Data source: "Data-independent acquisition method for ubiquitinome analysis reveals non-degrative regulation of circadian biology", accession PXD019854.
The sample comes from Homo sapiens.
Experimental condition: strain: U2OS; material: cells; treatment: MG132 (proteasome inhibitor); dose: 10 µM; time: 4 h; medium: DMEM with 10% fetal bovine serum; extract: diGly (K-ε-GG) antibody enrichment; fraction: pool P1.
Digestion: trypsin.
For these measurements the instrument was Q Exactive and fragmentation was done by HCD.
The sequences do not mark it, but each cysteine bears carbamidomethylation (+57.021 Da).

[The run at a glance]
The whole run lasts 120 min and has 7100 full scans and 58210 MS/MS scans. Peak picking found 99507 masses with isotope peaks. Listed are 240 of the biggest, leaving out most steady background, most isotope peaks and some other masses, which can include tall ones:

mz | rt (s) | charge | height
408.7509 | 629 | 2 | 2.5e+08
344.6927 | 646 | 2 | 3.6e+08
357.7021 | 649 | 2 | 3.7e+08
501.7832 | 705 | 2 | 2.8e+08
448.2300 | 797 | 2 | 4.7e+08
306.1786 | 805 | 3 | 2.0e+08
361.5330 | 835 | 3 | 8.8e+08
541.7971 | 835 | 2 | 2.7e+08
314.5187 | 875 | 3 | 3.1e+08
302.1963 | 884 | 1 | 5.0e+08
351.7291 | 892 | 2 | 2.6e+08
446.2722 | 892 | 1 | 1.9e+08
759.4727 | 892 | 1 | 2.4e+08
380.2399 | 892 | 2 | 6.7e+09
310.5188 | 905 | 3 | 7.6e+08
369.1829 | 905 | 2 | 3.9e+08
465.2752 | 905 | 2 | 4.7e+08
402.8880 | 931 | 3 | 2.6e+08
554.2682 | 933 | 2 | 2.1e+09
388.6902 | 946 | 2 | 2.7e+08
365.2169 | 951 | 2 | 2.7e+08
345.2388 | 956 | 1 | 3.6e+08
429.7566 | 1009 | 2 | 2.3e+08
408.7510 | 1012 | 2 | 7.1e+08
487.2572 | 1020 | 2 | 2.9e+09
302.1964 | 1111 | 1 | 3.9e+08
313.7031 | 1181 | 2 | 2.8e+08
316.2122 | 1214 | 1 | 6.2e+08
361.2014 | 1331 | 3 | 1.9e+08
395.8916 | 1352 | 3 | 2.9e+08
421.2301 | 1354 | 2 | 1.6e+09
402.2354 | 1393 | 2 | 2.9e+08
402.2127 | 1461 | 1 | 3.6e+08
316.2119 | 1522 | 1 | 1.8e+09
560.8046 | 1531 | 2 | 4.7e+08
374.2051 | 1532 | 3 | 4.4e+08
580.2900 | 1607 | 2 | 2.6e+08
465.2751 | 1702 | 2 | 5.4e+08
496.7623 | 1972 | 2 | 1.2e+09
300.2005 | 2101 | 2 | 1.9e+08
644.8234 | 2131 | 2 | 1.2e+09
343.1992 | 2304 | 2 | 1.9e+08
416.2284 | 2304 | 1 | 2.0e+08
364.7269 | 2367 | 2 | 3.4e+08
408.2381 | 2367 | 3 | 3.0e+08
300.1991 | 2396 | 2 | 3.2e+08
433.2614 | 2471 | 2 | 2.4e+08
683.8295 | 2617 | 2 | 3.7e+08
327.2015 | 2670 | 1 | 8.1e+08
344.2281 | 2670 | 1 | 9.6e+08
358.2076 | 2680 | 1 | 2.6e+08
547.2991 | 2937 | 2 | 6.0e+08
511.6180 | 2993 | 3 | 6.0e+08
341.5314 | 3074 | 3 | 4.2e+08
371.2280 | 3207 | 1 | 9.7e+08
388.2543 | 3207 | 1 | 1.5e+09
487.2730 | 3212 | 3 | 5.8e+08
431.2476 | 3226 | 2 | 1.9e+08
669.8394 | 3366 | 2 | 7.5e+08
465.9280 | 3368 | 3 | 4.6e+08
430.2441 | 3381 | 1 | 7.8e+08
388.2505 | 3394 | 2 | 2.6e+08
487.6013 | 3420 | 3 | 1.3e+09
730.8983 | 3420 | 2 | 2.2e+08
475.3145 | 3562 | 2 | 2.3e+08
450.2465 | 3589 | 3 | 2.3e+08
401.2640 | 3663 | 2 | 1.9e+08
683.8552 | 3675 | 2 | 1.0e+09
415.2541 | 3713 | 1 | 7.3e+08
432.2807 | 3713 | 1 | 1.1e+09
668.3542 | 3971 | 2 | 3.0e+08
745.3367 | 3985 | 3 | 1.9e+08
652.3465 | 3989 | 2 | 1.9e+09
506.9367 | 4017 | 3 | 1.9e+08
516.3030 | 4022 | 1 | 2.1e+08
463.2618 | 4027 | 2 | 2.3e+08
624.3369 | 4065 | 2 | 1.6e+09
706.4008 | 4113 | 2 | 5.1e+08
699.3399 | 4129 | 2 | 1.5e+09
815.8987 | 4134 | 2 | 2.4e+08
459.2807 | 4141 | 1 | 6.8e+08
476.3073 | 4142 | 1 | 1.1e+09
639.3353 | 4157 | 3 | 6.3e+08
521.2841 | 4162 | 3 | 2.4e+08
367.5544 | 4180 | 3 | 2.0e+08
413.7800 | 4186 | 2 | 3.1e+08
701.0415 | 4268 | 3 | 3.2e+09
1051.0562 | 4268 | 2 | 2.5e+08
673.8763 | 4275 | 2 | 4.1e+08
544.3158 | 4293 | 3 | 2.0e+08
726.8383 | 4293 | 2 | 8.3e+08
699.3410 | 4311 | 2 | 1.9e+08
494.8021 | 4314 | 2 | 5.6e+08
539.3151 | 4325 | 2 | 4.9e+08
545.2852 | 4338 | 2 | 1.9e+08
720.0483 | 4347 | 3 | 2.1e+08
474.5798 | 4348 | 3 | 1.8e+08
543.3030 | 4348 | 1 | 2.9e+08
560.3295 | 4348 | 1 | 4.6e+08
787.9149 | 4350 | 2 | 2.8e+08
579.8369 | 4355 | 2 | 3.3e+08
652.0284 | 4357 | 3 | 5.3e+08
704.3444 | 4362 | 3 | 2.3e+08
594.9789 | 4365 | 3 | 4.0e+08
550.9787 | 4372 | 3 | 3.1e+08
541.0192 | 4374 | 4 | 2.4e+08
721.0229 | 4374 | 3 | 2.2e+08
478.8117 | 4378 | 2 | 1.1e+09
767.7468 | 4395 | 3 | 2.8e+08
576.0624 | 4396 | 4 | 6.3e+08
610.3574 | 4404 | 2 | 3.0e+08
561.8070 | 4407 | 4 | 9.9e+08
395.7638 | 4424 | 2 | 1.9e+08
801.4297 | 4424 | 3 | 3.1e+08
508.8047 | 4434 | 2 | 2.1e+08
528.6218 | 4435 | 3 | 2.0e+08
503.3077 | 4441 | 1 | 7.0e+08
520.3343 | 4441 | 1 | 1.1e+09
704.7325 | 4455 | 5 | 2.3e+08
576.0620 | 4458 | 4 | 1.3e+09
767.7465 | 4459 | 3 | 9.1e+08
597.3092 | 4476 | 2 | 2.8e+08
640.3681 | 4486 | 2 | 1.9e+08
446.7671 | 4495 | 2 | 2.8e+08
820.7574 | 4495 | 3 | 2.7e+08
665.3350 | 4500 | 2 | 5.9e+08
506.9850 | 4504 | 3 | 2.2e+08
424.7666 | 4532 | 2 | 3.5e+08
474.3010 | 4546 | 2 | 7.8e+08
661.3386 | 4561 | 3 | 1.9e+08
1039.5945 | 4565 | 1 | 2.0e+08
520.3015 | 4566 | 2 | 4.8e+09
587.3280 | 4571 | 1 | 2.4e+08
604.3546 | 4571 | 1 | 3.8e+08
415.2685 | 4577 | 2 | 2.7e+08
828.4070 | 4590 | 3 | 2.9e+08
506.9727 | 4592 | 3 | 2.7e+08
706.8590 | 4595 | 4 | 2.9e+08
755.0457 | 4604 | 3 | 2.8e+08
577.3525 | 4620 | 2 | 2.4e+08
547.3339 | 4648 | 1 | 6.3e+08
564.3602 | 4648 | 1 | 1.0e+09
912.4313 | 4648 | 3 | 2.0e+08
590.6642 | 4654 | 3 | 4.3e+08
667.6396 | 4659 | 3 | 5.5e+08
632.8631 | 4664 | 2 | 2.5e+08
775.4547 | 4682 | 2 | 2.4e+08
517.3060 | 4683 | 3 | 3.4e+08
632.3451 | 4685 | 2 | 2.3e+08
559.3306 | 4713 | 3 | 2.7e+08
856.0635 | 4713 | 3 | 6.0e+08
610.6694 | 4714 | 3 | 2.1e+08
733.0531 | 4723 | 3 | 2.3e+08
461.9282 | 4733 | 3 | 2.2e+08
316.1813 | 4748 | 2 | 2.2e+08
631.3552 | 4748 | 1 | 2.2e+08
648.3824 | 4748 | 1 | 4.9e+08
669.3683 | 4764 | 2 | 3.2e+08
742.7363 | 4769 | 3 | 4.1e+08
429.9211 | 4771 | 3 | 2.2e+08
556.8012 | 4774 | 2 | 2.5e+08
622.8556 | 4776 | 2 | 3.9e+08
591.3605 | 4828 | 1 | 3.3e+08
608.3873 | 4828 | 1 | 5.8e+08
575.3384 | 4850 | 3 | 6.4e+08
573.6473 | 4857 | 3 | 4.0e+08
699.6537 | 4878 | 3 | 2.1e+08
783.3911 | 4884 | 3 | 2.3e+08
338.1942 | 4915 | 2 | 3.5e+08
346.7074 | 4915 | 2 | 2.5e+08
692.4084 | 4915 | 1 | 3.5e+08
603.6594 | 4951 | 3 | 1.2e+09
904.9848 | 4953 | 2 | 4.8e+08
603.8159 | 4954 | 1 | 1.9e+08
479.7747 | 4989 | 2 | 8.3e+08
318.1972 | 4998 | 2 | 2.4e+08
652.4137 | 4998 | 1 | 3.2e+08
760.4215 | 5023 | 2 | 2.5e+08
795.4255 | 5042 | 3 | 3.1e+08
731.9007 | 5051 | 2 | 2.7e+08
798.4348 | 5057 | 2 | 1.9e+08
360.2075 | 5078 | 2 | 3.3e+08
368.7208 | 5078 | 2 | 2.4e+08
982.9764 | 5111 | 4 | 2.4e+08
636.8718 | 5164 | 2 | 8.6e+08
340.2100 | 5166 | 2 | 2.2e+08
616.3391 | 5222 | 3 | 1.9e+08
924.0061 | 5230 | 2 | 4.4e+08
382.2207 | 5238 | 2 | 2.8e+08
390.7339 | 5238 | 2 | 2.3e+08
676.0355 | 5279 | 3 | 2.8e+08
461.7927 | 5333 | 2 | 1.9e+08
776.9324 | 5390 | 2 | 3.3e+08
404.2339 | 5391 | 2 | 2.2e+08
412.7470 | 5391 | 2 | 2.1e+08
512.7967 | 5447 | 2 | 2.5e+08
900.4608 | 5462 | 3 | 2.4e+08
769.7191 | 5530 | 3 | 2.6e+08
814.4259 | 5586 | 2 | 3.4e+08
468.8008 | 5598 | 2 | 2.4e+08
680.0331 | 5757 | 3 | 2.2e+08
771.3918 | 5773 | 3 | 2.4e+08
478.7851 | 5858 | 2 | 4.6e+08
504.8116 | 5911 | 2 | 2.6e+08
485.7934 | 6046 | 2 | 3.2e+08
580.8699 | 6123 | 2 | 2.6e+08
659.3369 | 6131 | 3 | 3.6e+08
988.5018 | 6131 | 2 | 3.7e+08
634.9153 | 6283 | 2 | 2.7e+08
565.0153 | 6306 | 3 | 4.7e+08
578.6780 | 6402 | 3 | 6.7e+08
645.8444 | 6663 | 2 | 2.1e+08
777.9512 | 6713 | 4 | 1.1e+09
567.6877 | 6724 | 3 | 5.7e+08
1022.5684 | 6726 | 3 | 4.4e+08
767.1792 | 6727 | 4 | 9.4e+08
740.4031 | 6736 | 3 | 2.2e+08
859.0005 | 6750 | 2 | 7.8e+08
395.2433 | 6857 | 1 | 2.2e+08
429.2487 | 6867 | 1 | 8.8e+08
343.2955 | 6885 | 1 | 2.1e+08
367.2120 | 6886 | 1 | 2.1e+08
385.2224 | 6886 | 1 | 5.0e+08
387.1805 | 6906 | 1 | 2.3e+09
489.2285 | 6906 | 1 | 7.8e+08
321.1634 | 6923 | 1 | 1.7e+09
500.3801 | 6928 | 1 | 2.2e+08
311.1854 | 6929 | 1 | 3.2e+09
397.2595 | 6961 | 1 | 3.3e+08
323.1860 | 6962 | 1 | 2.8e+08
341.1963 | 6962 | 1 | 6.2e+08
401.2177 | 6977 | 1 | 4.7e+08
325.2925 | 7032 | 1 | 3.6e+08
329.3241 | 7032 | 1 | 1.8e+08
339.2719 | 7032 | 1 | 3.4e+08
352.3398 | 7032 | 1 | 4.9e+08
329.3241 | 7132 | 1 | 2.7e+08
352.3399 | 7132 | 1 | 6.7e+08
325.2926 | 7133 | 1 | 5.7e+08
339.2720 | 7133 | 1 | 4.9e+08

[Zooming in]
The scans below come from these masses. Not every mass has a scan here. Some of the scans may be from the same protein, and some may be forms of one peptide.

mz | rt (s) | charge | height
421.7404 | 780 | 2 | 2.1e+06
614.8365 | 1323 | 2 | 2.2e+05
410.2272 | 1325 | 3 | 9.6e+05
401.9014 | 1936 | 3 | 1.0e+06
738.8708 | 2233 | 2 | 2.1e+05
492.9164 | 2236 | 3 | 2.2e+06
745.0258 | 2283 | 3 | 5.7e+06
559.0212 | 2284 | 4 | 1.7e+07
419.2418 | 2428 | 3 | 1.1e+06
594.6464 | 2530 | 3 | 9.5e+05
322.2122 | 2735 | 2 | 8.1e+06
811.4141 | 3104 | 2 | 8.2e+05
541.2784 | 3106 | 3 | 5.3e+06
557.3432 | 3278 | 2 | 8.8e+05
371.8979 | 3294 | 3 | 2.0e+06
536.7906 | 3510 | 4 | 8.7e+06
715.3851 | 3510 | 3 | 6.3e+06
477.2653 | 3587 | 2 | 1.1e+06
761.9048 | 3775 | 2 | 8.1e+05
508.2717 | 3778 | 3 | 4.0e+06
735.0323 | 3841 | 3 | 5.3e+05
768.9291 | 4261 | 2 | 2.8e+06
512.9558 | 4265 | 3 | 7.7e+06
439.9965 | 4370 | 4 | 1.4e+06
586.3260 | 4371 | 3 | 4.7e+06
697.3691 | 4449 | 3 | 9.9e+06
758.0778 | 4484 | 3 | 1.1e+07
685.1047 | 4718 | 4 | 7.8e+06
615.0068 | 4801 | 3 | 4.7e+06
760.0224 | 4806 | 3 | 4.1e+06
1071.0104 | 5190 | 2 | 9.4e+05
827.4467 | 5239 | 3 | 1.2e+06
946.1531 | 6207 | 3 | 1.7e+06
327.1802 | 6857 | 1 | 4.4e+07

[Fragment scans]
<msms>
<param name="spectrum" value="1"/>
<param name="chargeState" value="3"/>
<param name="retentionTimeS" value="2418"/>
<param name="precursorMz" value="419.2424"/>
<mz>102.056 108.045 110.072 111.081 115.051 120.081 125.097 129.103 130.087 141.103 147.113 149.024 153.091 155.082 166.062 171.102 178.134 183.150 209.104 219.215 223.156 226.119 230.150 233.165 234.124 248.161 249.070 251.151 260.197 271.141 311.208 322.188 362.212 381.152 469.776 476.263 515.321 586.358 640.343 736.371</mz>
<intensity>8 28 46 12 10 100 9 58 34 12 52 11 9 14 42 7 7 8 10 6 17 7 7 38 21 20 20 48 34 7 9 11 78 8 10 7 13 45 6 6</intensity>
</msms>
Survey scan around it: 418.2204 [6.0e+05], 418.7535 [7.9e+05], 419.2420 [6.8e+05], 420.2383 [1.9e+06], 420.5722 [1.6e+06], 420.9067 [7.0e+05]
Likeliest peptide: FIK[+114.0429]LHQDLK
Probability: 90%
Source protein: E3 ubiquitin-protein ligase RNF213 (RNF213, Q63HN8)
Peaks accounted for: 120.081: imm F; 129.103: y1-H2O; 147.113: y1; 110.072: imm H; 233.165: a2; 130.087: y1-NH3; 260.197: y2; 381.152: int. HQD; 640.343: y5
Probable second peptide in the scan: IHAGPITK, 2+, precursor 418.75. Ions: 248.161: y2; 251.151: b2; 322.188: b3; 476.263: b5; 515.321: y5; 586.358: y6

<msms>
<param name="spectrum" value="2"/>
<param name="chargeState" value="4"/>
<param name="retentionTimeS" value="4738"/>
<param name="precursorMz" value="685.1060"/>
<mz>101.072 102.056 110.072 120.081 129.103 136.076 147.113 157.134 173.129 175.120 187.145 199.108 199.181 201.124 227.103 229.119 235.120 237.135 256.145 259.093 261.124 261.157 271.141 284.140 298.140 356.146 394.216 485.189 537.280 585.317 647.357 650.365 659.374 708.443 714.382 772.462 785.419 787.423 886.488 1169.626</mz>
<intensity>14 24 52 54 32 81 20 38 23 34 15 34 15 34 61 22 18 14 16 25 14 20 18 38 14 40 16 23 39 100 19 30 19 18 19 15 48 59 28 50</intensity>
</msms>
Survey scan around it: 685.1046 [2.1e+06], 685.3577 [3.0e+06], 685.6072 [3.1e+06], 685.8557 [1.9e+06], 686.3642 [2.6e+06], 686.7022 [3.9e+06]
Likeliest peptide: LK[+114.0429]AASEAPEEEVSLPWVHLAYQR
Probability: 90%
Source protein: E3 ubiquitin-protein ligase RNF213 (RNF213, Q63HN8)
Peaks accounted for: 585.317: y9++; 136.076: imm Y; 227.103: int. PE; 787.423: y6; 110.072: imm H; 1169.626: y9; 785.419: b7; 356.146: int. PEE; 537.280: y4; 284.140: int. PW; 175.120: y1; 199.108: int. PE-CO; 201.124: int. SL; 650.365: y5; 886.488: y7; 259.093: int. EE; 102.056: imm E; 173.129: int. SL-CO; 485.189: int. PEEE; 229.119: int. EV; 714.382: b6; 256.145: int. PW-CO; 394.216: y6++; 298.140: int. EAP; 101.072: imm Q; 237.135: int. VH

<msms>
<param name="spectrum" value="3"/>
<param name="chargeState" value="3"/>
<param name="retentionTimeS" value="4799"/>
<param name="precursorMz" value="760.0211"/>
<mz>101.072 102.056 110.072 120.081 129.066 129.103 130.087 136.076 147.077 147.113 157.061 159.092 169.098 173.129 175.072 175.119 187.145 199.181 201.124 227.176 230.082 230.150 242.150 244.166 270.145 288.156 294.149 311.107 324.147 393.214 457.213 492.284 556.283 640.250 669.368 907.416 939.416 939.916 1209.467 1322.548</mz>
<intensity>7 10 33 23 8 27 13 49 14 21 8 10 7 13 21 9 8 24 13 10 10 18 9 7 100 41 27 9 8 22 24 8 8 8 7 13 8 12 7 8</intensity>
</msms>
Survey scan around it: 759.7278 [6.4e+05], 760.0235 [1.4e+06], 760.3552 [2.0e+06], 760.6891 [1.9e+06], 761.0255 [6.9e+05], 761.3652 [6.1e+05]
Likeliest peptide: SSLLGSGDWHQYYDIVYM[+15.9949]K
Probability: 90%
Source protein: E3 ubiquitin-protein ligase RNF213 (RNF213, Q63HN8)
Peaks accounted for: 270.145: b3-H2O; 136.076: imm Y; 288.156: b3; 110.072: imm H; 294.149: y2; 129.103: y1-H2O; 199.181: int. LL-CO; 457.213: y3; 393.214: y3-CH4SO; 175.072: b2; 147.113: y1; 230.150: y2-CH4SO; 147.077: a2; 201.124: int. SL; 130.087: y1-NH3; 173.129: int. SL-CO; 907.416: y15-CH4SO++; 939.916: y15++ iso1; 227.176: int. LL; 159.092: imm W; 311.107: int. YM[+15.9949]; 324.147: int. WH; 556.283: y4; 492.284: y4-CH4SO; 939.416: y15++; 157.061: b2-H2O; 669.368: y5; 101.072: imm Q

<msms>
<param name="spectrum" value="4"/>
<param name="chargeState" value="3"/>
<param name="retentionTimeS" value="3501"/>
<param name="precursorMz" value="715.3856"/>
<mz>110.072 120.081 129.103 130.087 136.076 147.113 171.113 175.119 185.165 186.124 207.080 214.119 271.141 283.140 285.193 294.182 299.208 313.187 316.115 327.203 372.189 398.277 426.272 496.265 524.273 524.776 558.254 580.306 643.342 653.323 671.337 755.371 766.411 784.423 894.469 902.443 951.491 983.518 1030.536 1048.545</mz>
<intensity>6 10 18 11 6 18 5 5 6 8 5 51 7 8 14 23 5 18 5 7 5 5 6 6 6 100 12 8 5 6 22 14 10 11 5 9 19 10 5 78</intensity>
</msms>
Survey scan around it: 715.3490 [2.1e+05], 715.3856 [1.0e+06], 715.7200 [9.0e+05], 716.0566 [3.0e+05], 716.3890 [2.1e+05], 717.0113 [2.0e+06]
Likeliest peptide: GGVVLK[+114.0429]EDALPGQK[+114.0429]TEFK
Probability: 90%
Source protein: Basigin (BSG, P35613)
Peaks accounted for: 524.776: y8++; 1048.545: y8; 214.119: b3; 294.182: y2; 951.491: y7; 129.103: y1-H2O; 147.113: y1; 313.187: b4; 755.371: int. PGQK[+114.0429]TE; 285.193: a4; 558.254: int. K[+114.0429]EDA; 130.087: y1-NH3; 120.081: imm F; 983.518: b9; 766.411: y5; 283.140: int. PGQ; 186.124: a3; 524.273: y4; 426.272: b5; 398.277: a5; 372.189: int. K[+114.0429]E; 894.469: y6; 316.115: int. EDA; 1030.536: y8-H2O

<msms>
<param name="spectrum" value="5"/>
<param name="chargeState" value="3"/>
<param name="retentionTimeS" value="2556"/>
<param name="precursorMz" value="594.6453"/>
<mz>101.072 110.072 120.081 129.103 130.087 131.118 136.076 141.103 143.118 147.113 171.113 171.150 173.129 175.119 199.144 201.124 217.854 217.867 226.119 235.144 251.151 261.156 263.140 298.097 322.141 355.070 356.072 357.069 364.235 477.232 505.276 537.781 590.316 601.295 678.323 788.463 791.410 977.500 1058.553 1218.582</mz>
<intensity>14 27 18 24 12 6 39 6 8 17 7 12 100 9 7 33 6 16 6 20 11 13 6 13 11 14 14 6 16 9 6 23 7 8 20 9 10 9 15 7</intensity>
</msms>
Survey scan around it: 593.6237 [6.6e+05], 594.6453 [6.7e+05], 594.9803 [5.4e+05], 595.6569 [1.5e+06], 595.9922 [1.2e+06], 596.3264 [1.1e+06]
Likeliest peptide: TVLIHCPEK[+114.0429]ISENK
Probability: 99%
Source protein: Poly(A) RNA polymerase, mitochondrial (MTPAP, Q9NVV4)
Peaks accounted for: 173.129: a2; 201.124: b2; 110.072: imm H; 129.103: y1-H2O; 678.323: y10++; 147.113: y1; 364.235: int. LIH; 1058.553: y8; 261.156: y2; 298.097: int. HC; 130.087: y1-NH3; 251.151: int. IH; 791.410: y12++; 477.232: y4; 590.316: y5; 1218.582: y9

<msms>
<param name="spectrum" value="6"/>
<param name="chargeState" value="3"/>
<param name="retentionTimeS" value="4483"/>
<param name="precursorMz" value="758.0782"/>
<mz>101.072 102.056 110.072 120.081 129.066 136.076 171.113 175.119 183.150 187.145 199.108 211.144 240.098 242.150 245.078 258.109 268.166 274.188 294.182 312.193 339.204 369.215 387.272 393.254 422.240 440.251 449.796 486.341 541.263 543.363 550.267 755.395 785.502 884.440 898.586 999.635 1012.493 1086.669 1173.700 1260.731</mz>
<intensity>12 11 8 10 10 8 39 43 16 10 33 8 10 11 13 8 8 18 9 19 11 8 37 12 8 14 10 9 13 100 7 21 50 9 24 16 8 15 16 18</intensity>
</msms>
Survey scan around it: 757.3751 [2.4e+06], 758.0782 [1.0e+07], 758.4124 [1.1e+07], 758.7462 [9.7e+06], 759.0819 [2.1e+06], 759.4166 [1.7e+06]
Likeliest peptide: TPLGASLDEQSSSTLK[+114.0429]GVLVR
Probability: 99%
Source protein: Protein ITPRID2 (ITPRID2, P28290)
Peaks accounted for: 543.363: y5; 785.502: y6; 175.119: y1; 171.113: a2; 387.272: y3; 199.108: b2; 898.586: y7; 755.395: b8; 312.193: b3; 274.188: y2; 1260.731: y11; 1173.700: y10; 999.635: y8; 183.150: int. PL-CO; 1086.669: y9; 440.251: b5; 245.078: int. DE; 101.072: imm Q; 393.254: y6++; 102.056: imm E; 242.150: int. LGA; 339.204: int. PLGA; 449.796: y7++; 129.066: int. GA; 240.098: int. EQ-H2O; 486.341: y4; 294.182: b3-H2O; 884.440: b9; 211.144: int. PL; 369.215: b4; 268.166: int. PLG; 1012.493: b10; 422.240: b5-H2O; 258.109: int. EQ

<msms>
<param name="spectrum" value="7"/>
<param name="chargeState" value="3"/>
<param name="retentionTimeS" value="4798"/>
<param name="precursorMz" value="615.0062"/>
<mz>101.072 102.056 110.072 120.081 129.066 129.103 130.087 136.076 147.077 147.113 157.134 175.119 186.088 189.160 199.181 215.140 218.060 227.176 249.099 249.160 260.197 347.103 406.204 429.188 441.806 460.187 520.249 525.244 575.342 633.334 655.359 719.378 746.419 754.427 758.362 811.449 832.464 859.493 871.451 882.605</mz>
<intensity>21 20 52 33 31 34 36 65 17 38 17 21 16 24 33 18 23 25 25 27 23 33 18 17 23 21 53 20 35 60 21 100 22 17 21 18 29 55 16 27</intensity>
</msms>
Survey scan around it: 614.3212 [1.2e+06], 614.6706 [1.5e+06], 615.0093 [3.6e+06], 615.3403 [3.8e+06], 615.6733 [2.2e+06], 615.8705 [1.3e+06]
Likeliest peptide: QHYLLVGAGAIGCELLK selected as M+1
Probability: 99%
Source protein: Ubiquitin-like modifier-activating enzyme 7 (UBA7, P41226)
Peaks accounted for: 719.378: y6; 136.076: imm Y; 110.072: imm H; 147.113: y1; 130.087: y1-NH3; 129.103: y1-H2O; 199.181: int. LL-CO; 347.103: int. GCE; 129.066: int. GA; 832.464: y7; 249.099: b2-NH3; 227.176: int. LL; 218.060: int. GC; 260.197: y2; 101.072: a1; 460.187: int. IGCE; 655.359: b5; 102.056: imm E; 525.244: b4-NH3; 811.449: b7; 429.188: b3; 754.427: b6; 186.088: int. GAG

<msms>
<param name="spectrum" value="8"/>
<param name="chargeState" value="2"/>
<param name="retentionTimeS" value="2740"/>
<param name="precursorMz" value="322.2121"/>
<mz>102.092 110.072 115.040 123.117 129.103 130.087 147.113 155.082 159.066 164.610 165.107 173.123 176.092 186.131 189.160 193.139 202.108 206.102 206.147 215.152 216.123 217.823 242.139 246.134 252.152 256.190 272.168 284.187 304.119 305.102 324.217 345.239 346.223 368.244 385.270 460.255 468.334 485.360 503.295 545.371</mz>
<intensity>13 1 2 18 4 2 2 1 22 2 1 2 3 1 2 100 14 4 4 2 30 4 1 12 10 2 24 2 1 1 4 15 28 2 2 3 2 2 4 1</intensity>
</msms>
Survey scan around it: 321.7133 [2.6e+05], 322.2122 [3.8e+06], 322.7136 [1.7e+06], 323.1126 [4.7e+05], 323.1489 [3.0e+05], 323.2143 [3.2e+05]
Likeliest peptide: unassigned

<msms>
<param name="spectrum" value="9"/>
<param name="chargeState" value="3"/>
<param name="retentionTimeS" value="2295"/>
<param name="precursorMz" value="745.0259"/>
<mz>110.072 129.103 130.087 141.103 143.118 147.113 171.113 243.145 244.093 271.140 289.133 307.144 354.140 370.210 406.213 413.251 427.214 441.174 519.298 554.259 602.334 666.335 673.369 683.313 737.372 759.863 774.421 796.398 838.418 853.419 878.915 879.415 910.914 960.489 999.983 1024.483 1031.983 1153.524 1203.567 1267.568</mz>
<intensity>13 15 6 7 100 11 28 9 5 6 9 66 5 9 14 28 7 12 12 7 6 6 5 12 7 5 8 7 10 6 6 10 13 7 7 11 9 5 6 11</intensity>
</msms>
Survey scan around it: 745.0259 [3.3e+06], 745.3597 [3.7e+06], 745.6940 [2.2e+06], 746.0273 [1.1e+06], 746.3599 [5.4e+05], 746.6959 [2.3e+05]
Likeliest peptide: AVK[+114.0429]SSEHINEGETAM[+15.9949]LVCK
Probability: 99%
Source protein: Basigin (BSG, P35613)
Peaks accounted for: 143.118: a2; 307.144: y2; 413.251: b3; 171.113: b2; 129.103: y1-H2O; 406.213: y3; 110.072: imm H; 910.914: y16++; 441.174: int. SSEH; 519.298: y4; 1024.483: y9; 147.113: y1; 1267.568: y11; 838.418: y7; 879.415: y16-CH4SO++ iso1; 1031.983: y17++; 289.133: y2-H2O; 774.421: y7-CH4SO; 960.489: y9-CH4SO; 999.983: y17-CH4SO++; 737.372: y6; 427.214: b7++; 878.915: y16-CH4SO++; 1203.567: y11-CH4SO; 130.087: y1-NH3; 853.419: b7; 666.335: y5; 602.334: y5-CH4SO; 354.140: int. SEH; 673.369: y6-CH4SO; 1153.524: y10; 244.093: int. NE

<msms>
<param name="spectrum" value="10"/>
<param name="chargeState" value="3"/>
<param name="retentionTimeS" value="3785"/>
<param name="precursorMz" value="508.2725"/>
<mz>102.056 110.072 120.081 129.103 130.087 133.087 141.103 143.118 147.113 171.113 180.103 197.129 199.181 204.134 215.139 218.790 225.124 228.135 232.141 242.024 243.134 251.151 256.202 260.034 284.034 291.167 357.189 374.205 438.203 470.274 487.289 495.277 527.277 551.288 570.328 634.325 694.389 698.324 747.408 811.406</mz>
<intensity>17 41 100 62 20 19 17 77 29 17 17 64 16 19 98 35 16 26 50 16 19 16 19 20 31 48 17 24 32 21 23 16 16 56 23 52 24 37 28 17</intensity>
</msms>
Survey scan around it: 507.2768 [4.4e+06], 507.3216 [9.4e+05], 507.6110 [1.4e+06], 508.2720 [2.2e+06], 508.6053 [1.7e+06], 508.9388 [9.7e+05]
Likeliest peptide: ELLNK[+114.0429]LM[+15.9949]LM[+15.9949]SGK
Probability: 99%
Source protein: E3 ubiquitin-protein ligase RNF213 (RNF213, Q63HN8)
Peaks accounted for: 215.139: a2; 129.103: y1-H2O; 551.288: y5; 634.325: y6-CH4SO; 291.167: y3; 698.324: y6; 438.203: y4; 147.113: y1; 747.408: y7-CH4SO; 374.205: y4-CH4SO; 694.389: b5-H2O; 487.289: y5-CH4SO; 470.274: int. LNK[+114.0429]; 130.087: y1-NH3; 204.134: y2; 243.134: b2; 102.056: a1; 811.406: y7; 495.277: y8-CH4SO++; 527.277: y8++; 225.124: b2-H2O

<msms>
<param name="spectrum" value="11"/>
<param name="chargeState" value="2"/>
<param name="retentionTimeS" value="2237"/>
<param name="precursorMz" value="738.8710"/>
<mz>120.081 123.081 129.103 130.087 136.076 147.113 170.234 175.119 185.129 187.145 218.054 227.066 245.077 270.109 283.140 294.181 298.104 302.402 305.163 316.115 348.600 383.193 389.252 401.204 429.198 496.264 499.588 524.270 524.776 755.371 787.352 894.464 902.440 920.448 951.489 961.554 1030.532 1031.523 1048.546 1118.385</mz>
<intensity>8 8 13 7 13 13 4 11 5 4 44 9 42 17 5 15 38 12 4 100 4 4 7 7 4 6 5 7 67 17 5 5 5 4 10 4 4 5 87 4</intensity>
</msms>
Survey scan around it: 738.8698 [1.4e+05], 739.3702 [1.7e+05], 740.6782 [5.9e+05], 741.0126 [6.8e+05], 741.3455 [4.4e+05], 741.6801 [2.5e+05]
Relative to scan 4, the neutral mass is about 667.41 Da lighter. Shared peaks include that scan's y1, y2, y4, y6, y7, y8 and y8++. Moved by the same mass: that scan's b9 to 316.115 (b3 here).
Likeliest peptide: EDALPGQK[+114.0429]TEFK
Probability: 99%
Source protein: Basigin (BSG, P35613)
Peaks accounted for: 316.115: b3; 1048.546: y8; 524.776: y8++; 245.077: b2; 298.104: b3-H2O; 755.371: int. PGQK[+114.0429]TE; 294.181: y2; 129.103: y1-H2O; 147.113: y1; 951.489: y7; 227.066: b2-H2O; 120.081: imm F; 130.087: y1-NH3; 524.270: y4; 401.204: a4; 283.140: int. PGQ; 894.464: y6; 185.129: int. AL; 1031.523: y8-NH3; 1030.532: y8-H2O; 429.198: b4

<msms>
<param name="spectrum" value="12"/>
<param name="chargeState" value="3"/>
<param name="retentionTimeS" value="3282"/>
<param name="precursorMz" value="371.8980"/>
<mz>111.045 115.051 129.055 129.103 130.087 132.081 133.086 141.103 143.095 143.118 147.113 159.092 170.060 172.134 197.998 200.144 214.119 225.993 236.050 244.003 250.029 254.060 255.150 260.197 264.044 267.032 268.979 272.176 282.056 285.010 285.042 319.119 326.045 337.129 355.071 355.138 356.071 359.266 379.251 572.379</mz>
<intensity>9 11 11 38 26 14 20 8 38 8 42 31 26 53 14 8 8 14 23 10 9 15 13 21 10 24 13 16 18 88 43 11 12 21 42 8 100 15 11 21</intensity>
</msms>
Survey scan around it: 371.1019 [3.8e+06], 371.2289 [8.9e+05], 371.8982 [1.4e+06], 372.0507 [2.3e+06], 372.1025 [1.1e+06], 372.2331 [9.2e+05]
Likeliest peptide: WLK[+114.0429]GGVVLK
Probability: 99%
Source protein: Basigin (BSG, P35613)
Peaks accounted for: 147.113: y1; 129.103: y1-H2O; 159.092: imm W; 130.087: y1-NH3; 260.197: y2; 572.379: y6; 272.176: a2; 359.266: y3

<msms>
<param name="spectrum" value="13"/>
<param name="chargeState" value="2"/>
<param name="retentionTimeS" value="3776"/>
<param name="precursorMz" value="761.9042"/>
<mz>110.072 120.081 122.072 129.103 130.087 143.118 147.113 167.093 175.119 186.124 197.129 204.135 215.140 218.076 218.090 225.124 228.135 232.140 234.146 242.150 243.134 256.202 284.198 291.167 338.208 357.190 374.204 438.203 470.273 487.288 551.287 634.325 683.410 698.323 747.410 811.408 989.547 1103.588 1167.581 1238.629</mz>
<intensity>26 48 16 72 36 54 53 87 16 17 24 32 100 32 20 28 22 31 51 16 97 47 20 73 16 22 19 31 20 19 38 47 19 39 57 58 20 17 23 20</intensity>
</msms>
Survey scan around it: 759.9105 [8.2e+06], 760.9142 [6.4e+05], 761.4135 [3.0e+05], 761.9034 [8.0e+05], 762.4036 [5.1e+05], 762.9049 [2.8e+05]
Same neutral mass as scan 10, at another charge and at about the same time. Shared peaks include scan 10's b2, y1, y2, y3, y4, y5, y6 and y7.
Likeliest peptide: ELLNK[+114.0429]LM[+15.9949]LM[+15.9949]SGK
Probability: 99%
Source protein: E3 ubiquitin-protein ligase RNF213 (RNF213, Q63HN8)
Peaks accounted for: 215.140: a2; 243.134: b2; 291.167: y3; 129.103: y1-H2O; 811.408: y7; 747.410: y7-CH4SO; 147.113: y1; 634.325: y6-CH4SO; 698.323: y6; 551.287: y5; 130.087: y1-NH3; 204.135: y2; 438.203: y4; 225.124: b2-H2O; 1167.581: y9; 357.190: int. NK[+114.0429]; 228.135: int. LN; 470.273: int. LNK[+114.0429]; 989.547: y8-CH4SO; 374.204: y4-CH4SO; 487.288: y5-CH4SO; 1103.588: y9-CH4SO; 186.124: y2-H2O; 338.208: b3-H2O

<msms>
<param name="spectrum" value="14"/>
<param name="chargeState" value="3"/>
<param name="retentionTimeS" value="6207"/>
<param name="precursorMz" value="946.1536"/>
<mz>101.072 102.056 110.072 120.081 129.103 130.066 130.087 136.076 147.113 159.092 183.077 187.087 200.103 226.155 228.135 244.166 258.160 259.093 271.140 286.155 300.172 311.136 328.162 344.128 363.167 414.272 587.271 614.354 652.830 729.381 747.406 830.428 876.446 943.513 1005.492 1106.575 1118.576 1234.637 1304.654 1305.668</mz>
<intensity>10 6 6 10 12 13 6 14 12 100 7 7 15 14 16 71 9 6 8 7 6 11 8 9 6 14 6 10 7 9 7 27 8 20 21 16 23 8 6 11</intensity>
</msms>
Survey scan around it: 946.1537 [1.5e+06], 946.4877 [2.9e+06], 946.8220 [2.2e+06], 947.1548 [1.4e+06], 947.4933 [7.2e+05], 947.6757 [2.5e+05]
Likeliest peptide: IK[+114.0429]DYLEELWVQAQYITDAEGLPK
Probability: 99%
Source protein: E3 ubiquitin-protein ligase RNF213 (RNF213, Q63HN8)
Peaks accounted for: 159.092: imm W; 244.166: y2; 830.428: y8; 1118.576: b8; 1005.492: b7; 943.513: y9; 228.135: int. VQ; 1106.575: y10; 200.103: int. QA; 136.076: imm Y; 414.272: y4; 226.155: y2-H2O; 129.103: y1-H2O; 147.113: y1; 1305.668: y12; 614.354: y6; 101.072: imm Q; 258.160: int. WV-CO; 729.381: y7; 876.446: b6; 328.162: int. QAQ; 1234.637: y11; 747.406: b5; 652.830: b9++; 286.155: int. WV; 300.172: int. LW; 363.167: int. AQY; 102.056: imm E; 1304.654: b9; 130.087: y1-NH3; 259.093: int. EE

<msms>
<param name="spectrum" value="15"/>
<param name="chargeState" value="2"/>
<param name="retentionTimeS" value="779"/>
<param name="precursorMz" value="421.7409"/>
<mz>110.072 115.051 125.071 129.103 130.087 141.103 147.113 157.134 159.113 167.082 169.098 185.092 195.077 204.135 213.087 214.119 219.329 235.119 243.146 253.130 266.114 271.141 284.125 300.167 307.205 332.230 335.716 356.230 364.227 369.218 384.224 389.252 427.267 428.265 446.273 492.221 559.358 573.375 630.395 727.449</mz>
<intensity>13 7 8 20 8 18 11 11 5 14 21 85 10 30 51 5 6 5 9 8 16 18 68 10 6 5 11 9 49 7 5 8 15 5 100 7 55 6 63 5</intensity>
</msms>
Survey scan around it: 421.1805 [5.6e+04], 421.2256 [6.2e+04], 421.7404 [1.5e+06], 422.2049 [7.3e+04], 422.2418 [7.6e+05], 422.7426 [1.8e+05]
Likeliest peptide: DPAIK[+114.0429]GK
Probability: 99%
Source protein: Katanin p60 ATPase-containing subunit A-like 1 (KATNAL1, Q9BW62)
Peaks accounted for: 446.273: y3; 185.092: a2; 284.125: b3; 630.395: y5; 559.358: y4; 213.087: b2; 364.227: y6++; 204.135: y2; 169.098: int. PA; 129.103: y1-H2O; 141.103: int. PA-CO; 266.114: b3-H2O; 427.267: int. AIK[+114.0429]; 147.113: y1; 300.167: int. K[+114.0429]G; 195.077: b2-H2O; 356.230: int. IK[+114.0429]; 130.087: y1-NH3; 428.265: y3-H2O; 727.449: y6

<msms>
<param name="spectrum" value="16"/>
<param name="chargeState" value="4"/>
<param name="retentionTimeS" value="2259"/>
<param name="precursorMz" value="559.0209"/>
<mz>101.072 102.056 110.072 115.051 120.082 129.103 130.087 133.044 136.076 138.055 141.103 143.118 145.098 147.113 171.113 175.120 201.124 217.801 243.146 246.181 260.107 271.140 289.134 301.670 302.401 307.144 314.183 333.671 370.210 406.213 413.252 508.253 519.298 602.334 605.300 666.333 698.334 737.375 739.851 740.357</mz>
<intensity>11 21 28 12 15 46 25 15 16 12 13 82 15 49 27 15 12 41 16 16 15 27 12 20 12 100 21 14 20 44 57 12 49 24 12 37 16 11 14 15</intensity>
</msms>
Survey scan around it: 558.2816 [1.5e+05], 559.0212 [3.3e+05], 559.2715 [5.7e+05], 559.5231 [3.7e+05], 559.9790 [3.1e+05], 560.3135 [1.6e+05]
Same neutral mass as scan 9, at another charge. Recurring here: that scan's b2, b3, y1, y2, y3, y4, y5 and y6.
Likeliest peptide: AVK[+114.0429]SSEHINEGETAM[+15.9949]LVCK
Probability: 99%
Source protein: Basigin (BSG, P35613)
Peaks accounted for: 307.144: y2; 143.118: a2; 413.252: b3; 519.298: y4; 147.113: y1; 129.103: y1-H2O; 406.213: y3; 666.333: y5; 110.072: imm H; 171.113: b2; 130.087: y1-NH3; 602.334: y5-CH4SO; 102.056: imm E; 301.670: y5-CH4SO++; 698.334: b12++; 740.357: b13-H2O++ iso1; 133.044: imm C(cam); 260.107: int. VC; 739.851: b13-H2O++; 333.671: y5++; 289.134: y2-H2O; 605.300: b10++; 737.375: y6

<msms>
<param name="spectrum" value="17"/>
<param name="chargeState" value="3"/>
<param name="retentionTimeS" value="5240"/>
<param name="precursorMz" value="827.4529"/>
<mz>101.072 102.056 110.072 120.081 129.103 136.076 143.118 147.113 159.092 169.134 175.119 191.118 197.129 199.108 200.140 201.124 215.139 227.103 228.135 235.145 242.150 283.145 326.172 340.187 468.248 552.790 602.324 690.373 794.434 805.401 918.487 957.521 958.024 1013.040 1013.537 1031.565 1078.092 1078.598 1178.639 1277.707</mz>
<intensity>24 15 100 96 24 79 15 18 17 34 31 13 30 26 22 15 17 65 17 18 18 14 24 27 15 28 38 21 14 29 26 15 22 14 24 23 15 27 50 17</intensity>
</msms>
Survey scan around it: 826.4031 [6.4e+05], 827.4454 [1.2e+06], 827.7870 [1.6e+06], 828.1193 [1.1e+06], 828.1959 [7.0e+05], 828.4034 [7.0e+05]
Likeliest peptide: VPELQGLVTEHVFLLDK[+114.0429]CLR
Probability: 99%
Source protein: E3 ubiquitin-protein ligase RNF213 (RNF213, Q63HN8)
Peaks accounted for: 110.072: imm H; 120.081: imm F; 227.103: int. PE; 1178.639: y8; 602.324: b11++; 169.134: a2; 175.119: y1; 197.129: b2; 805.401: y5; 340.187: int. PEL; 1078.598: y17++ iso1; 918.487: y6; 199.108: int. PE-CO; 326.172: b3; 1013.537: y16-NH3++ iso1; 101.072: imm Q; 1031.565: y7; 958.024: y15++ iso1; 690.373: y4; 242.150: int. LQ; 1277.707: y9; 201.124: int. VT; 1078.092: y17++; 957.521: y15++; 468.248: int. PELQ; 102.056: imm E; 1013.040: y16-NH3++

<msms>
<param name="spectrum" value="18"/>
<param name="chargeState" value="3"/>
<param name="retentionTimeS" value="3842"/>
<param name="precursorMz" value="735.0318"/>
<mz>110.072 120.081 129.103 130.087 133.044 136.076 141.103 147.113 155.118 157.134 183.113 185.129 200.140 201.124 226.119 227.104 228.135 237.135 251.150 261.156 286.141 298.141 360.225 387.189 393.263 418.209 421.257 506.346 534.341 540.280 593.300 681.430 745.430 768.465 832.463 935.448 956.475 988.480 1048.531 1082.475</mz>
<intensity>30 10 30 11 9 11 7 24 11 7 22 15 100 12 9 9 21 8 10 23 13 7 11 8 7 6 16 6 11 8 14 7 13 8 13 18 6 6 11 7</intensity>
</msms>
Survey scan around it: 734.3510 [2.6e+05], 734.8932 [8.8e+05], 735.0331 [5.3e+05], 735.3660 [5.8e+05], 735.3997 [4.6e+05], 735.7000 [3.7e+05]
Likeliest peptide: NLPEAK[+114.0429]CSEEVSPM[+15.9949]QLIK
Probability: 60%
Source protein: E3 ubiquitin-protein ligase RNF213 (RNF213, Q63HN8), if the peptide is right
Peaks accounted for: 200.140: a2; 129.103: y1-H2O; 147.113: y1; 228.135: b2; 745.430: y6; 832.463: y7; 130.087: y1-NH3; 133.044: imm C(cam); 768.465: y7-CH4SO; 540.280: int. PEAK[+114.0429]; 298.141: int. PEA; 681.430: y6-CH4SO; 988.480: y16++; 956.475: y16-CH4SO++

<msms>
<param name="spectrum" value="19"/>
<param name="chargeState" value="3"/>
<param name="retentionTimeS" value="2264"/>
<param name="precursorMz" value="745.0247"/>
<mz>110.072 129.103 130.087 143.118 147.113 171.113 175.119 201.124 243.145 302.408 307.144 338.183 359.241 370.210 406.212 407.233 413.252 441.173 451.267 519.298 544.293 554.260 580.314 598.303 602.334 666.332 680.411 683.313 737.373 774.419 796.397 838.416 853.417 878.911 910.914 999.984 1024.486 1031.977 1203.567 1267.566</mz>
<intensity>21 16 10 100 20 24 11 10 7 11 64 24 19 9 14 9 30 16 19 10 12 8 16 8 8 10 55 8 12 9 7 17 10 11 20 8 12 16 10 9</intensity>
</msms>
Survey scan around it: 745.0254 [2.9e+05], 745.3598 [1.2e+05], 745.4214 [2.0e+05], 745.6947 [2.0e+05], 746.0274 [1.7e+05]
The same neutral mass as scan 16, in a different charge state and at about the same time. Shared peaks include that scan's b2, b3, y1, y2, y3, y4, y5 and y6.
Likeliest peptide: AVK[+114.0429]SSEHINEGETAM[+15.9949]LVCK
Probability: 99%
Source protein: Basigin (BSG, P35613)
Peaks accounted for: 143.118: a2; 307.144: y2; 413.252: b3; 171.113: b2; 110.072: imm H; 910.914: y16++; 147.113: y1; 838.416: y7; 1031.977: y17++; 441.173: int. SSEH; 129.103: y1-H2O; 406.212: y3; 737.373: y6; 1024.486: y9; 878.911: y16-CH4SO++; 853.417: b7; 1203.567: y11-CH4SO; 666.332: y5; 519.298: y4; 130.087: y1-NH3; 1267.566: y11; 774.419: y7-CH4SO; 999.984: y17-CH4SO++; 602.334: y5-CH4SO

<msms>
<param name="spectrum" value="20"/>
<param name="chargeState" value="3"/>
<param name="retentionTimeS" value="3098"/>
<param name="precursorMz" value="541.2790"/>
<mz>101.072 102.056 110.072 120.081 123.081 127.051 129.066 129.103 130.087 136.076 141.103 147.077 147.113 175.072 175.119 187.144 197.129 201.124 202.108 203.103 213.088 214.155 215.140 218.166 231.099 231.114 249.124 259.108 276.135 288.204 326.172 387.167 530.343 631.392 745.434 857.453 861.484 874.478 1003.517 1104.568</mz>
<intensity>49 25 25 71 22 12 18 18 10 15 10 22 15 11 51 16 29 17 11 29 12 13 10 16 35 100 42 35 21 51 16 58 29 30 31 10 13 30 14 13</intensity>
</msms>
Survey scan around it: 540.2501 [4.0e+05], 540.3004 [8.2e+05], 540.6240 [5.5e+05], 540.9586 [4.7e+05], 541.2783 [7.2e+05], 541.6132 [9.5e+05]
Likeliest peptide: EFQLTEENTK[+114.0429]LR
Probability: 99%
Source protein: Poly(A) RNA polymerase, mitochondrial (MTPAP, Q9NVV4)
Peaks accounted for: 120.081: imm F; 387.167: b3-H2O; 175.119: y1; 288.204: y2; 101.072: imm Q; 249.124: a2; 231.099: int. TE; 259.108: b2-H2O; 745.434: y5; 874.478: y6; 631.392: y4; 197.129: int. LT-H2O; 203.103: int. TE-CO; 530.343: y3; 102.056: a1; 276.135: int. FQ; 187.144: int. LT-CO; 1003.517: y7; 1104.568: y8; 213.088: int. TE-H2O; 857.453: y6-NH3; 215.140: int. LT

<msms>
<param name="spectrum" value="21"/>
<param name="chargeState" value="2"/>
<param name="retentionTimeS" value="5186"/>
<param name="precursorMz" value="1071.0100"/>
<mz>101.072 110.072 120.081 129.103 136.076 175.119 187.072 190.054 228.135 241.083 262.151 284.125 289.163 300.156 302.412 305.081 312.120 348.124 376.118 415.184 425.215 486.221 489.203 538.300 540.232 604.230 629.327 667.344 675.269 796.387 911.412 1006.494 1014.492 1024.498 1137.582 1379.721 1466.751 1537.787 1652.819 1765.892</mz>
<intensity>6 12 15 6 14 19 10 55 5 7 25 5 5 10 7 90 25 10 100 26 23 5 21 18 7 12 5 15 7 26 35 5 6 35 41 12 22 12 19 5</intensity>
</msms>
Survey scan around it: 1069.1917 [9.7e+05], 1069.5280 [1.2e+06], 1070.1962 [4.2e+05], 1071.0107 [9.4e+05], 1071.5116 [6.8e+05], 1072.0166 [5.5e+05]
Likeliest peptide: [+42.0106]-M[+15.9949]DALDASK[+114.0429]LLDEELYSR
Probability: 99%
Source protein: Ubiquitin-like modifier-activating enzyme 7 (UBA7, P41226)
Peaks accounted for: 376.118: b3; 305.081: b2; 190.054: b1; 1137.582: y9; 1024.498: y8; 911.412: y7; 415.184: int. DALD; 796.387: y6; 262.151: y2; 312.120: b3-CH4SO; 425.215: y3; 1466.751: y11; 489.203: b4; 1652.819: y13; 175.119: y1; 538.300: y4; 667.344: y5; 136.076: imm Y; 1379.721: y10; 604.230: b5; 1537.787: y12; 187.072: int. DA; 348.124: a3; 300.156: int. DAL; 675.269: b6; 241.083: b2-CH4SO; 540.232: b5-CH4SO; 1765.892: y14; 1006.494: y8-H2O

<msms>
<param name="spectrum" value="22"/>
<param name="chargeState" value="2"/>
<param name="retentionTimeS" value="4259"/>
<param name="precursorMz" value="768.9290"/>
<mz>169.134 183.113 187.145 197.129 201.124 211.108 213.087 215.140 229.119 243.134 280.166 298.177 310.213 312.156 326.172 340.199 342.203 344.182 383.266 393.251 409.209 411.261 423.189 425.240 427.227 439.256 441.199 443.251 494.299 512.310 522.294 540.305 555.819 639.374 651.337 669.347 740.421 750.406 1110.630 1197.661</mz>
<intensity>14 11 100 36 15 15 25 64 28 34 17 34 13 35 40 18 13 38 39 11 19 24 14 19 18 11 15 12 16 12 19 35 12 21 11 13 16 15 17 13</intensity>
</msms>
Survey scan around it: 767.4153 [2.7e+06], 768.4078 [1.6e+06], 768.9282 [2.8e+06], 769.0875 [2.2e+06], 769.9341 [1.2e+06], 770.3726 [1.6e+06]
Likeliest peptide: K[+114.0429]PSPQDIAQAVLR
Probability: 60%
Source protein: E3 ubiquitin-protein ligase RNF213 (RNF213, Q63HN8), if the peptide is right
Peaks accounted for: 427.227: b3; 340.199: b2; 1110.630: y10; 1197.661: y11; 555.819: y10++

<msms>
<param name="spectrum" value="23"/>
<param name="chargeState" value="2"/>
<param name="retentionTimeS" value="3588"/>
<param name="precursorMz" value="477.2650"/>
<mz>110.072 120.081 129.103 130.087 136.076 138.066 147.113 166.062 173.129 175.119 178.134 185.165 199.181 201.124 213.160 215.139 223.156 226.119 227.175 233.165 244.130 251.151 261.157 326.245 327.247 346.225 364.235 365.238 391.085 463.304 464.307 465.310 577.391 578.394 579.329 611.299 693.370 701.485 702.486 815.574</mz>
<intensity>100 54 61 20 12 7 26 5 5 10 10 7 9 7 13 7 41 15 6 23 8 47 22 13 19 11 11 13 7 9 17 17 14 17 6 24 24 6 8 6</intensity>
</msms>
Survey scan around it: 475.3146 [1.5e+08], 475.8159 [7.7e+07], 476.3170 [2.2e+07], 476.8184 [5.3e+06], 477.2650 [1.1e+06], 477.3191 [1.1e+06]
Likeliest peptide: FLNYQLR
Probability: 35%
Source protein: E3 ubiquitin-protein ligase RNF213 (RNF213, Q63HN8), if the peptide is right
Peaks accounted for: 120.081: imm F; 693.370: y5; 233.165: a2; 261.157: b2; 136.076: imm Y; 175.119: y1; 579.329: y4

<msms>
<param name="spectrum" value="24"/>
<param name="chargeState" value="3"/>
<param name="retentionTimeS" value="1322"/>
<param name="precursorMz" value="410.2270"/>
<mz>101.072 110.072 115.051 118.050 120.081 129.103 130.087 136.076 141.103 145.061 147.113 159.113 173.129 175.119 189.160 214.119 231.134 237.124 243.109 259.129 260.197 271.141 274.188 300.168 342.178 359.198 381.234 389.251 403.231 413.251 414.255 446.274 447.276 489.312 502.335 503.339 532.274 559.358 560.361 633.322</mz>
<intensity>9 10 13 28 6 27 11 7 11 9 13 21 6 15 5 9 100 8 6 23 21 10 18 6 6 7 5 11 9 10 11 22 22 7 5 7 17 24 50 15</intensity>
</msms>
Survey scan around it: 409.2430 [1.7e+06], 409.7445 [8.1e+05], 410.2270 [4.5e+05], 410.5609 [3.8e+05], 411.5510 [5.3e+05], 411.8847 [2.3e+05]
Likeliest peptide: VNQLK[+114.0429]EEVR
Probability: 90%
Source protein: E3 ubiquitin-protein ligase TRIM8 (TRIM8, Q9BZR9)
Peaks accounted for: 274.188: y2; 532.274: y4; 175.119: y1; 403.231: y3; 101.072: imm Q; 214.119: b2; 342.178: b3

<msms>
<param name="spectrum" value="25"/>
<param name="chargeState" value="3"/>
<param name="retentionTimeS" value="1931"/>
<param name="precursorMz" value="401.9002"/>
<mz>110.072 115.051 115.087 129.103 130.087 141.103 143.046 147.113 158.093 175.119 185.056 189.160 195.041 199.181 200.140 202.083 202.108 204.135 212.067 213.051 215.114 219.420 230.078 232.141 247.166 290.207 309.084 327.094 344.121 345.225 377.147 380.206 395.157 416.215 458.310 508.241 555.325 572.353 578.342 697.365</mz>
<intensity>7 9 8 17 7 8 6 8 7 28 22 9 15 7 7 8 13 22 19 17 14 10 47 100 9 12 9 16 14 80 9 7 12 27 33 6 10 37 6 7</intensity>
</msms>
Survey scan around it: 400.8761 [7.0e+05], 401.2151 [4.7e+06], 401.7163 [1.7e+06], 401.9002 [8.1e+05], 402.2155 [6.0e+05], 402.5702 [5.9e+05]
Likeliest peptide: K[+114.0429]HVVPLPDGK
Probability: 90%
Source protein: E3 ubiquitin-protein ligase RNF213 (RNF213, Q63HN8)
Peaks accounted for: 416.215: y4; 204.135: y2; 129.103: y1-H2O; 147.113: y1; 130.087: y1-NH3; 110.072: imm H; 380.206: b2; 578.342: b4

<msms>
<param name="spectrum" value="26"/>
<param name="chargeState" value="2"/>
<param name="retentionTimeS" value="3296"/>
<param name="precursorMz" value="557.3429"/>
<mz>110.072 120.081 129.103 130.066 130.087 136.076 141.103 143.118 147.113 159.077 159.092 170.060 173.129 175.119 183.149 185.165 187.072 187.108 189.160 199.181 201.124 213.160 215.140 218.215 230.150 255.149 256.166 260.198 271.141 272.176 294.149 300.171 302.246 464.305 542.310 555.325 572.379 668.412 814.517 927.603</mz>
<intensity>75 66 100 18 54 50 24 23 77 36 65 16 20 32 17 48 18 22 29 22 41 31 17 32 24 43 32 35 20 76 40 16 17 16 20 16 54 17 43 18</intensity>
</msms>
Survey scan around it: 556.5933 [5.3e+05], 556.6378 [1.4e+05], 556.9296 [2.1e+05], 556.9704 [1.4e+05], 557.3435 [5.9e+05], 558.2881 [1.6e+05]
The same neutral mass as scan 12, in a different charge state and at about the same time. Recurring here: scan 12's y1, y2 and y6.
Likeliest peptide: WLK[+114.0429]GGVVLK
Probability: 99%
Source protein: Basigin (BSG, P35613)
Peaks accounted for: 129.103: y1-H2O; 147.113: y1; 272.176: a2; 159.092: imm W; 130.087: y1-NH3; 572.379: y6; 814.517: y7; 260.198: y2; 256.166: int. GVV; 542.310: b3; 927.603: y8; 464.305: y8++; 300.171: b2

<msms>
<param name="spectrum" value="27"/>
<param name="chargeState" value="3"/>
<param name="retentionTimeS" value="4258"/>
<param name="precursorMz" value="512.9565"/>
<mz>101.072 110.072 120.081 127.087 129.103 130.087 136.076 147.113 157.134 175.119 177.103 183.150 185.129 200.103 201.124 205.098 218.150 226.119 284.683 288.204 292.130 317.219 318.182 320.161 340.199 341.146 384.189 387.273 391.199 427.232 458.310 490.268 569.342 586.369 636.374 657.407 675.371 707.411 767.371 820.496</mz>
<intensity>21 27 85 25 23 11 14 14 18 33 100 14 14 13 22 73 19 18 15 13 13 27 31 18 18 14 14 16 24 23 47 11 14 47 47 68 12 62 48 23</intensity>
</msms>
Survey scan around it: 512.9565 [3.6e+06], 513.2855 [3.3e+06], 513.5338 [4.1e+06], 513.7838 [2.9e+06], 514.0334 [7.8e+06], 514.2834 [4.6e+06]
Likeliest peptide: K[+114.0429]PSPQDIAQAVLR
Probability: 99%
Source protein: E3 ubiquitin-protein ligase RNF213 (RNF213, Q63HN8)
Peaks accounted for: 657.407: y6; 767.371: b6; 458.310: y4; 586.369: y5; 175.119: y1; 427.232: b3; 101.072: imm Q; 340.199: b2; 387.273: y3; 569.342: y5-NH3; 384.189: b6++; 341.146: int. PQD; 288.204: y2

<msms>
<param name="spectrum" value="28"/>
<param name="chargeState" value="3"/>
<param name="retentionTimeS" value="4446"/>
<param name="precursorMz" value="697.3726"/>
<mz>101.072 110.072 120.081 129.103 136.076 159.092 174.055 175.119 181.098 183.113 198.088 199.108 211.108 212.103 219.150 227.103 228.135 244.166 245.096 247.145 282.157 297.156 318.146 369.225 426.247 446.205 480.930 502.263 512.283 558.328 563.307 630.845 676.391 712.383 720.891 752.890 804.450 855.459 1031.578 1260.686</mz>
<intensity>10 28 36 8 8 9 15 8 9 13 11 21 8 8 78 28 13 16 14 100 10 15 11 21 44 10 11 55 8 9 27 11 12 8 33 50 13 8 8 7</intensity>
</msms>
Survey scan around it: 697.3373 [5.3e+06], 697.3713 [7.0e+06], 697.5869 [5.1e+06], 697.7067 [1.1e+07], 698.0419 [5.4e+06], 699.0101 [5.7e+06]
Likeliest peptide: VFLPEPM[+15.9949]GTANIQLHGPPR
Probability: 90%
Source protein: Basigin (BSG, P35613)
Peaks accounted for: 247.145: b2; 219.150: a2; 752.890: y14++; 426.247: y4; 120.081: imm F; 720.891: y14-CH4SO++; 110.072: imm H; 227.103: int. PE; 563.307: y5; 199.108: int. PE-CO; 369.225: y3; 245.096: int. PM[+15.9949]; 804.450: y7; 228.135: int. NI; 676.391: y6; 630.845: y12++; 282.157: y5++; 101.072: imm Q; 175.119: y1; 1031.578: y9; 1260.686: y12

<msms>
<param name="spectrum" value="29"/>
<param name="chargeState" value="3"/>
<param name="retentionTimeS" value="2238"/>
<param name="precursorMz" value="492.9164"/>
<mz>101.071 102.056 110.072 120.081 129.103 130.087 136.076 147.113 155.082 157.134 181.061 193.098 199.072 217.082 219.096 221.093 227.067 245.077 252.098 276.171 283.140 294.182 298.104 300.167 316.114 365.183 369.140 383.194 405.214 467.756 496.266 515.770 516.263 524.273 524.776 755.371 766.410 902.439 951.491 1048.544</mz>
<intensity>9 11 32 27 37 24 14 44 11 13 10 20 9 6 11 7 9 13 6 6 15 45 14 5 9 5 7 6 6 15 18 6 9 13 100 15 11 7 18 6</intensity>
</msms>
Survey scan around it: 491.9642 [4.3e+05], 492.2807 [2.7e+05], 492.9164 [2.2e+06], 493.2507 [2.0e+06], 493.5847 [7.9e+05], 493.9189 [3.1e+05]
The same neutral mass as scan 11, at another charge and at about the same time. Shared peaks include that scan's b2, b3, y1, y2, y4, y7, y8 and y8++.
Likeliest peptide: EDALPGQK[+114.0429]TEFK
Probability: 99%
Source protein: Basigin (BSG, P35613)
Peaks accounted for: 524.776: y8++; 294.182: y2; 147.113: y1; 129.103: y1-H2O; 120.081: imm F; 130.087: y1-NH3; 951.491: y7; 755.371: int. PGQK[+114.0429]TE; 283.140: int. PGQ; 298.104: b3-H2O; 245.077: b2; 524.273: y4; 766.410: y5; 155.082: int. PG; 102.056: a1; 316.114: b3; 516.263: y8-NH3++; 227.067: b2-H2O; 101.071: imm Q; 276.171: y2-H2O; 217.082: a2; 1048.544: y8; 405.214: y3-H2O; 515.770: y8-H2O++

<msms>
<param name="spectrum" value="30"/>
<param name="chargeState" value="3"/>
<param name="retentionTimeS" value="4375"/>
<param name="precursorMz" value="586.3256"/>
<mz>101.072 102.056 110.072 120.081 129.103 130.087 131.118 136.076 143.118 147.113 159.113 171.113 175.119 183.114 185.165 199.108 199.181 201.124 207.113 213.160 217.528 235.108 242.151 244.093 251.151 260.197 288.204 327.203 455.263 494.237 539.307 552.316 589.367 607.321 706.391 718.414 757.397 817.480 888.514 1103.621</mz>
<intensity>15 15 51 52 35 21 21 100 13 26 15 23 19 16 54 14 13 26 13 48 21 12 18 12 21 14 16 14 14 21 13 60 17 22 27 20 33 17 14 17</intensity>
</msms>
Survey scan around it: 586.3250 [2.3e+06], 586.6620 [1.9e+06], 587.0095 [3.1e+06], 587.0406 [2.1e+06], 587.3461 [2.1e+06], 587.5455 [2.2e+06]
Likeliest peptide: LHNEIVYAVEK[+114.0429]LSK
Probability: 99%
Source protein: E3 ubiquitin-protein ligase RNF213 (RNF213, Q63HN8)
Peaks accounted for: 136.076: imm Y; 110.072: imm H; 129.103: y1-H2O; 706.391: b6; 147.113: y1; 607.321: b5; 251.151: b2; 130.087: y1-NH3; 494.237: b4; 718.414: y5; 817.480: y6; 589.367: y4; 102.056: imm E; 888.514: y7

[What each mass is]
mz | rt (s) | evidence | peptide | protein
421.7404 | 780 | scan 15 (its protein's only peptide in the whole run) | DPAIK[+114.0429]GK | KATNAL1 (rests on one peptide)
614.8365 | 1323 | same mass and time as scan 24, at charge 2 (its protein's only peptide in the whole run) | VNQLK[+114.0429]EEVR | TRIM8 (rests on one peptide)
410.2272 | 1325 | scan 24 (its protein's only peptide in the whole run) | VNQLK[+114.0429]EEVR | TRIM8 (rests on one peptide)
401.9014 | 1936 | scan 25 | K[+114.0429]HVVPLPDGK | RNF213
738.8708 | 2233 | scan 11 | EDALPGQK[+114.0429]TEFK | BSG
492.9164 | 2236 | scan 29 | EDALPGQK[+114.0429]TEFK | BSG
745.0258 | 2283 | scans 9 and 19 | AVK[+114.0429]SSEHINEGETAM[+15.9949]LVCK | BSG
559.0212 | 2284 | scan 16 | AVK[+114.0429]SSEHINEGETAM[+15.9949]LVCK | BSG
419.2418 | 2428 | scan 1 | FIK[+114.0429]LHQDLK | RNF213
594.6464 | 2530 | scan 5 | TVLIHCPEK[+114.0429]ISENK | MTPAP
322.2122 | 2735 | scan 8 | no label | -
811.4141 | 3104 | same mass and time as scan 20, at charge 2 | EFQLTEENTK[+114.0429]LR | MTPAP
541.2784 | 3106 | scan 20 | EFQLTEENTK[+114.0429]LR | MTPAP
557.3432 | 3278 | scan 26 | WLK[+114.0429]GGVVLK | BSG
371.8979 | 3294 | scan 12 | WLK[+114.0429]GGVVLK | BSG
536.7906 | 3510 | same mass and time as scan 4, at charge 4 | GGVVLK[+114.0429]EDALPGQK[+114.0429]TEFK | BSG
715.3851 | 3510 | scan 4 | GGVVLK[+114.0429]EDALPGQK[+114.0429]TEFK | BSG
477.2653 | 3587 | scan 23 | FLNYQLR (only a guess) | RNF213, if the peptide is right
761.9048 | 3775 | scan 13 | ELLNK[+114.0429]LM[+15.9949]LM[+15.9949]SGK | RNF213
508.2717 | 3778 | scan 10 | ELLNK[+114.0429]LM[+15.9949]LM[+15.9949]SGK | RNF213
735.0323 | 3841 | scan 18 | NLPEAK[+114.0429]CSEEVSPM[+15.9949]QLIK (uncertain) | RNF213, if the peptide is right
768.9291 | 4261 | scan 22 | K[+114.0429]PSPQDIAQAVLR (uncertain) | RNF213, if the peptide is right
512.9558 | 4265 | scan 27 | K[+114.0429]PSPQDIAQAVLR | RNF213
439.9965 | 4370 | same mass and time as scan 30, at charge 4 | LHNEIVYAVEK[+114.0429]LSK | RNF213
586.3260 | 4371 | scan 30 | LHNEIVYAVEK[+114.0429]LSK | RNF213
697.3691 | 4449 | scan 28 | VFLPEPM[+15.9949]GTANIQLHGPPR | BSG
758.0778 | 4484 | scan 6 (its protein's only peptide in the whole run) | TPLGASLDEQSSSTLK[+114.0429]GVLVR | ITPRID2 (rests on one peptide)
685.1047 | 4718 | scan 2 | LK[+114.0429]AASEAPEEEVSLPWVHLAYQR | RNF213
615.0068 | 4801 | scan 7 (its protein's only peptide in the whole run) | QHYLLVGAGAIGCELLK selected as M+1 | UBA7 (rests on one peptide)
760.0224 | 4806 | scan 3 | SSLLGSGDWHQYYDIVYM[+15.9949]K | RNF213
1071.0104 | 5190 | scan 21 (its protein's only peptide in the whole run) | [+42.0106]-M[+15.9949]DALDASK[+114.0429]LLDEELYSR | UBA7 (rests on one peptide)
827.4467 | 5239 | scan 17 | VPELQGLVTEHVFLLDK[+114.0429]CLR | RNF213
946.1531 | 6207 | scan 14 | IK[+114.0429]DYLEELWVQAQYITDAEGLPK | RNF213
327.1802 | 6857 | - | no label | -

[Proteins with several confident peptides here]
- Scans 1, 2, 3, 10, 13, 14, 17, 25, 27 and 30: 9 peptides of E3 ubiquitin-protein ligase RNF213 (RNF213, Q63HN8). These scans cover residues 484-502, 596-605, 1286-1294, 1587-1598, 2973-2985, 3715-3737, 3798-3820, 3941-3960 and 4890-4903 of its 5207 residues. Scans 18, 22 and 23 may belong here too.
- Scans 4, 9, 11, 12, 16, 19, 26, 28 and 29: 5 peptides of Basigin (BSG, P35613). These scans cover residues 171-191, 204-222 and 225-243 of its 385 residues.
- Scans 5 and 20: 2 peptides of Poly(A) RNA polymerase, mitochondrial (MTPAP, Q9NVV4). These scans cover residues 77-90 and 196-207 of its 582 residues.
- Scans 7 and 21: 2 peptides of Ubiquitin-like modifier-activating enzyme 7 (UBA7, P41226). These scans cover residues 1-17 and 433-449 of its 1012 residues.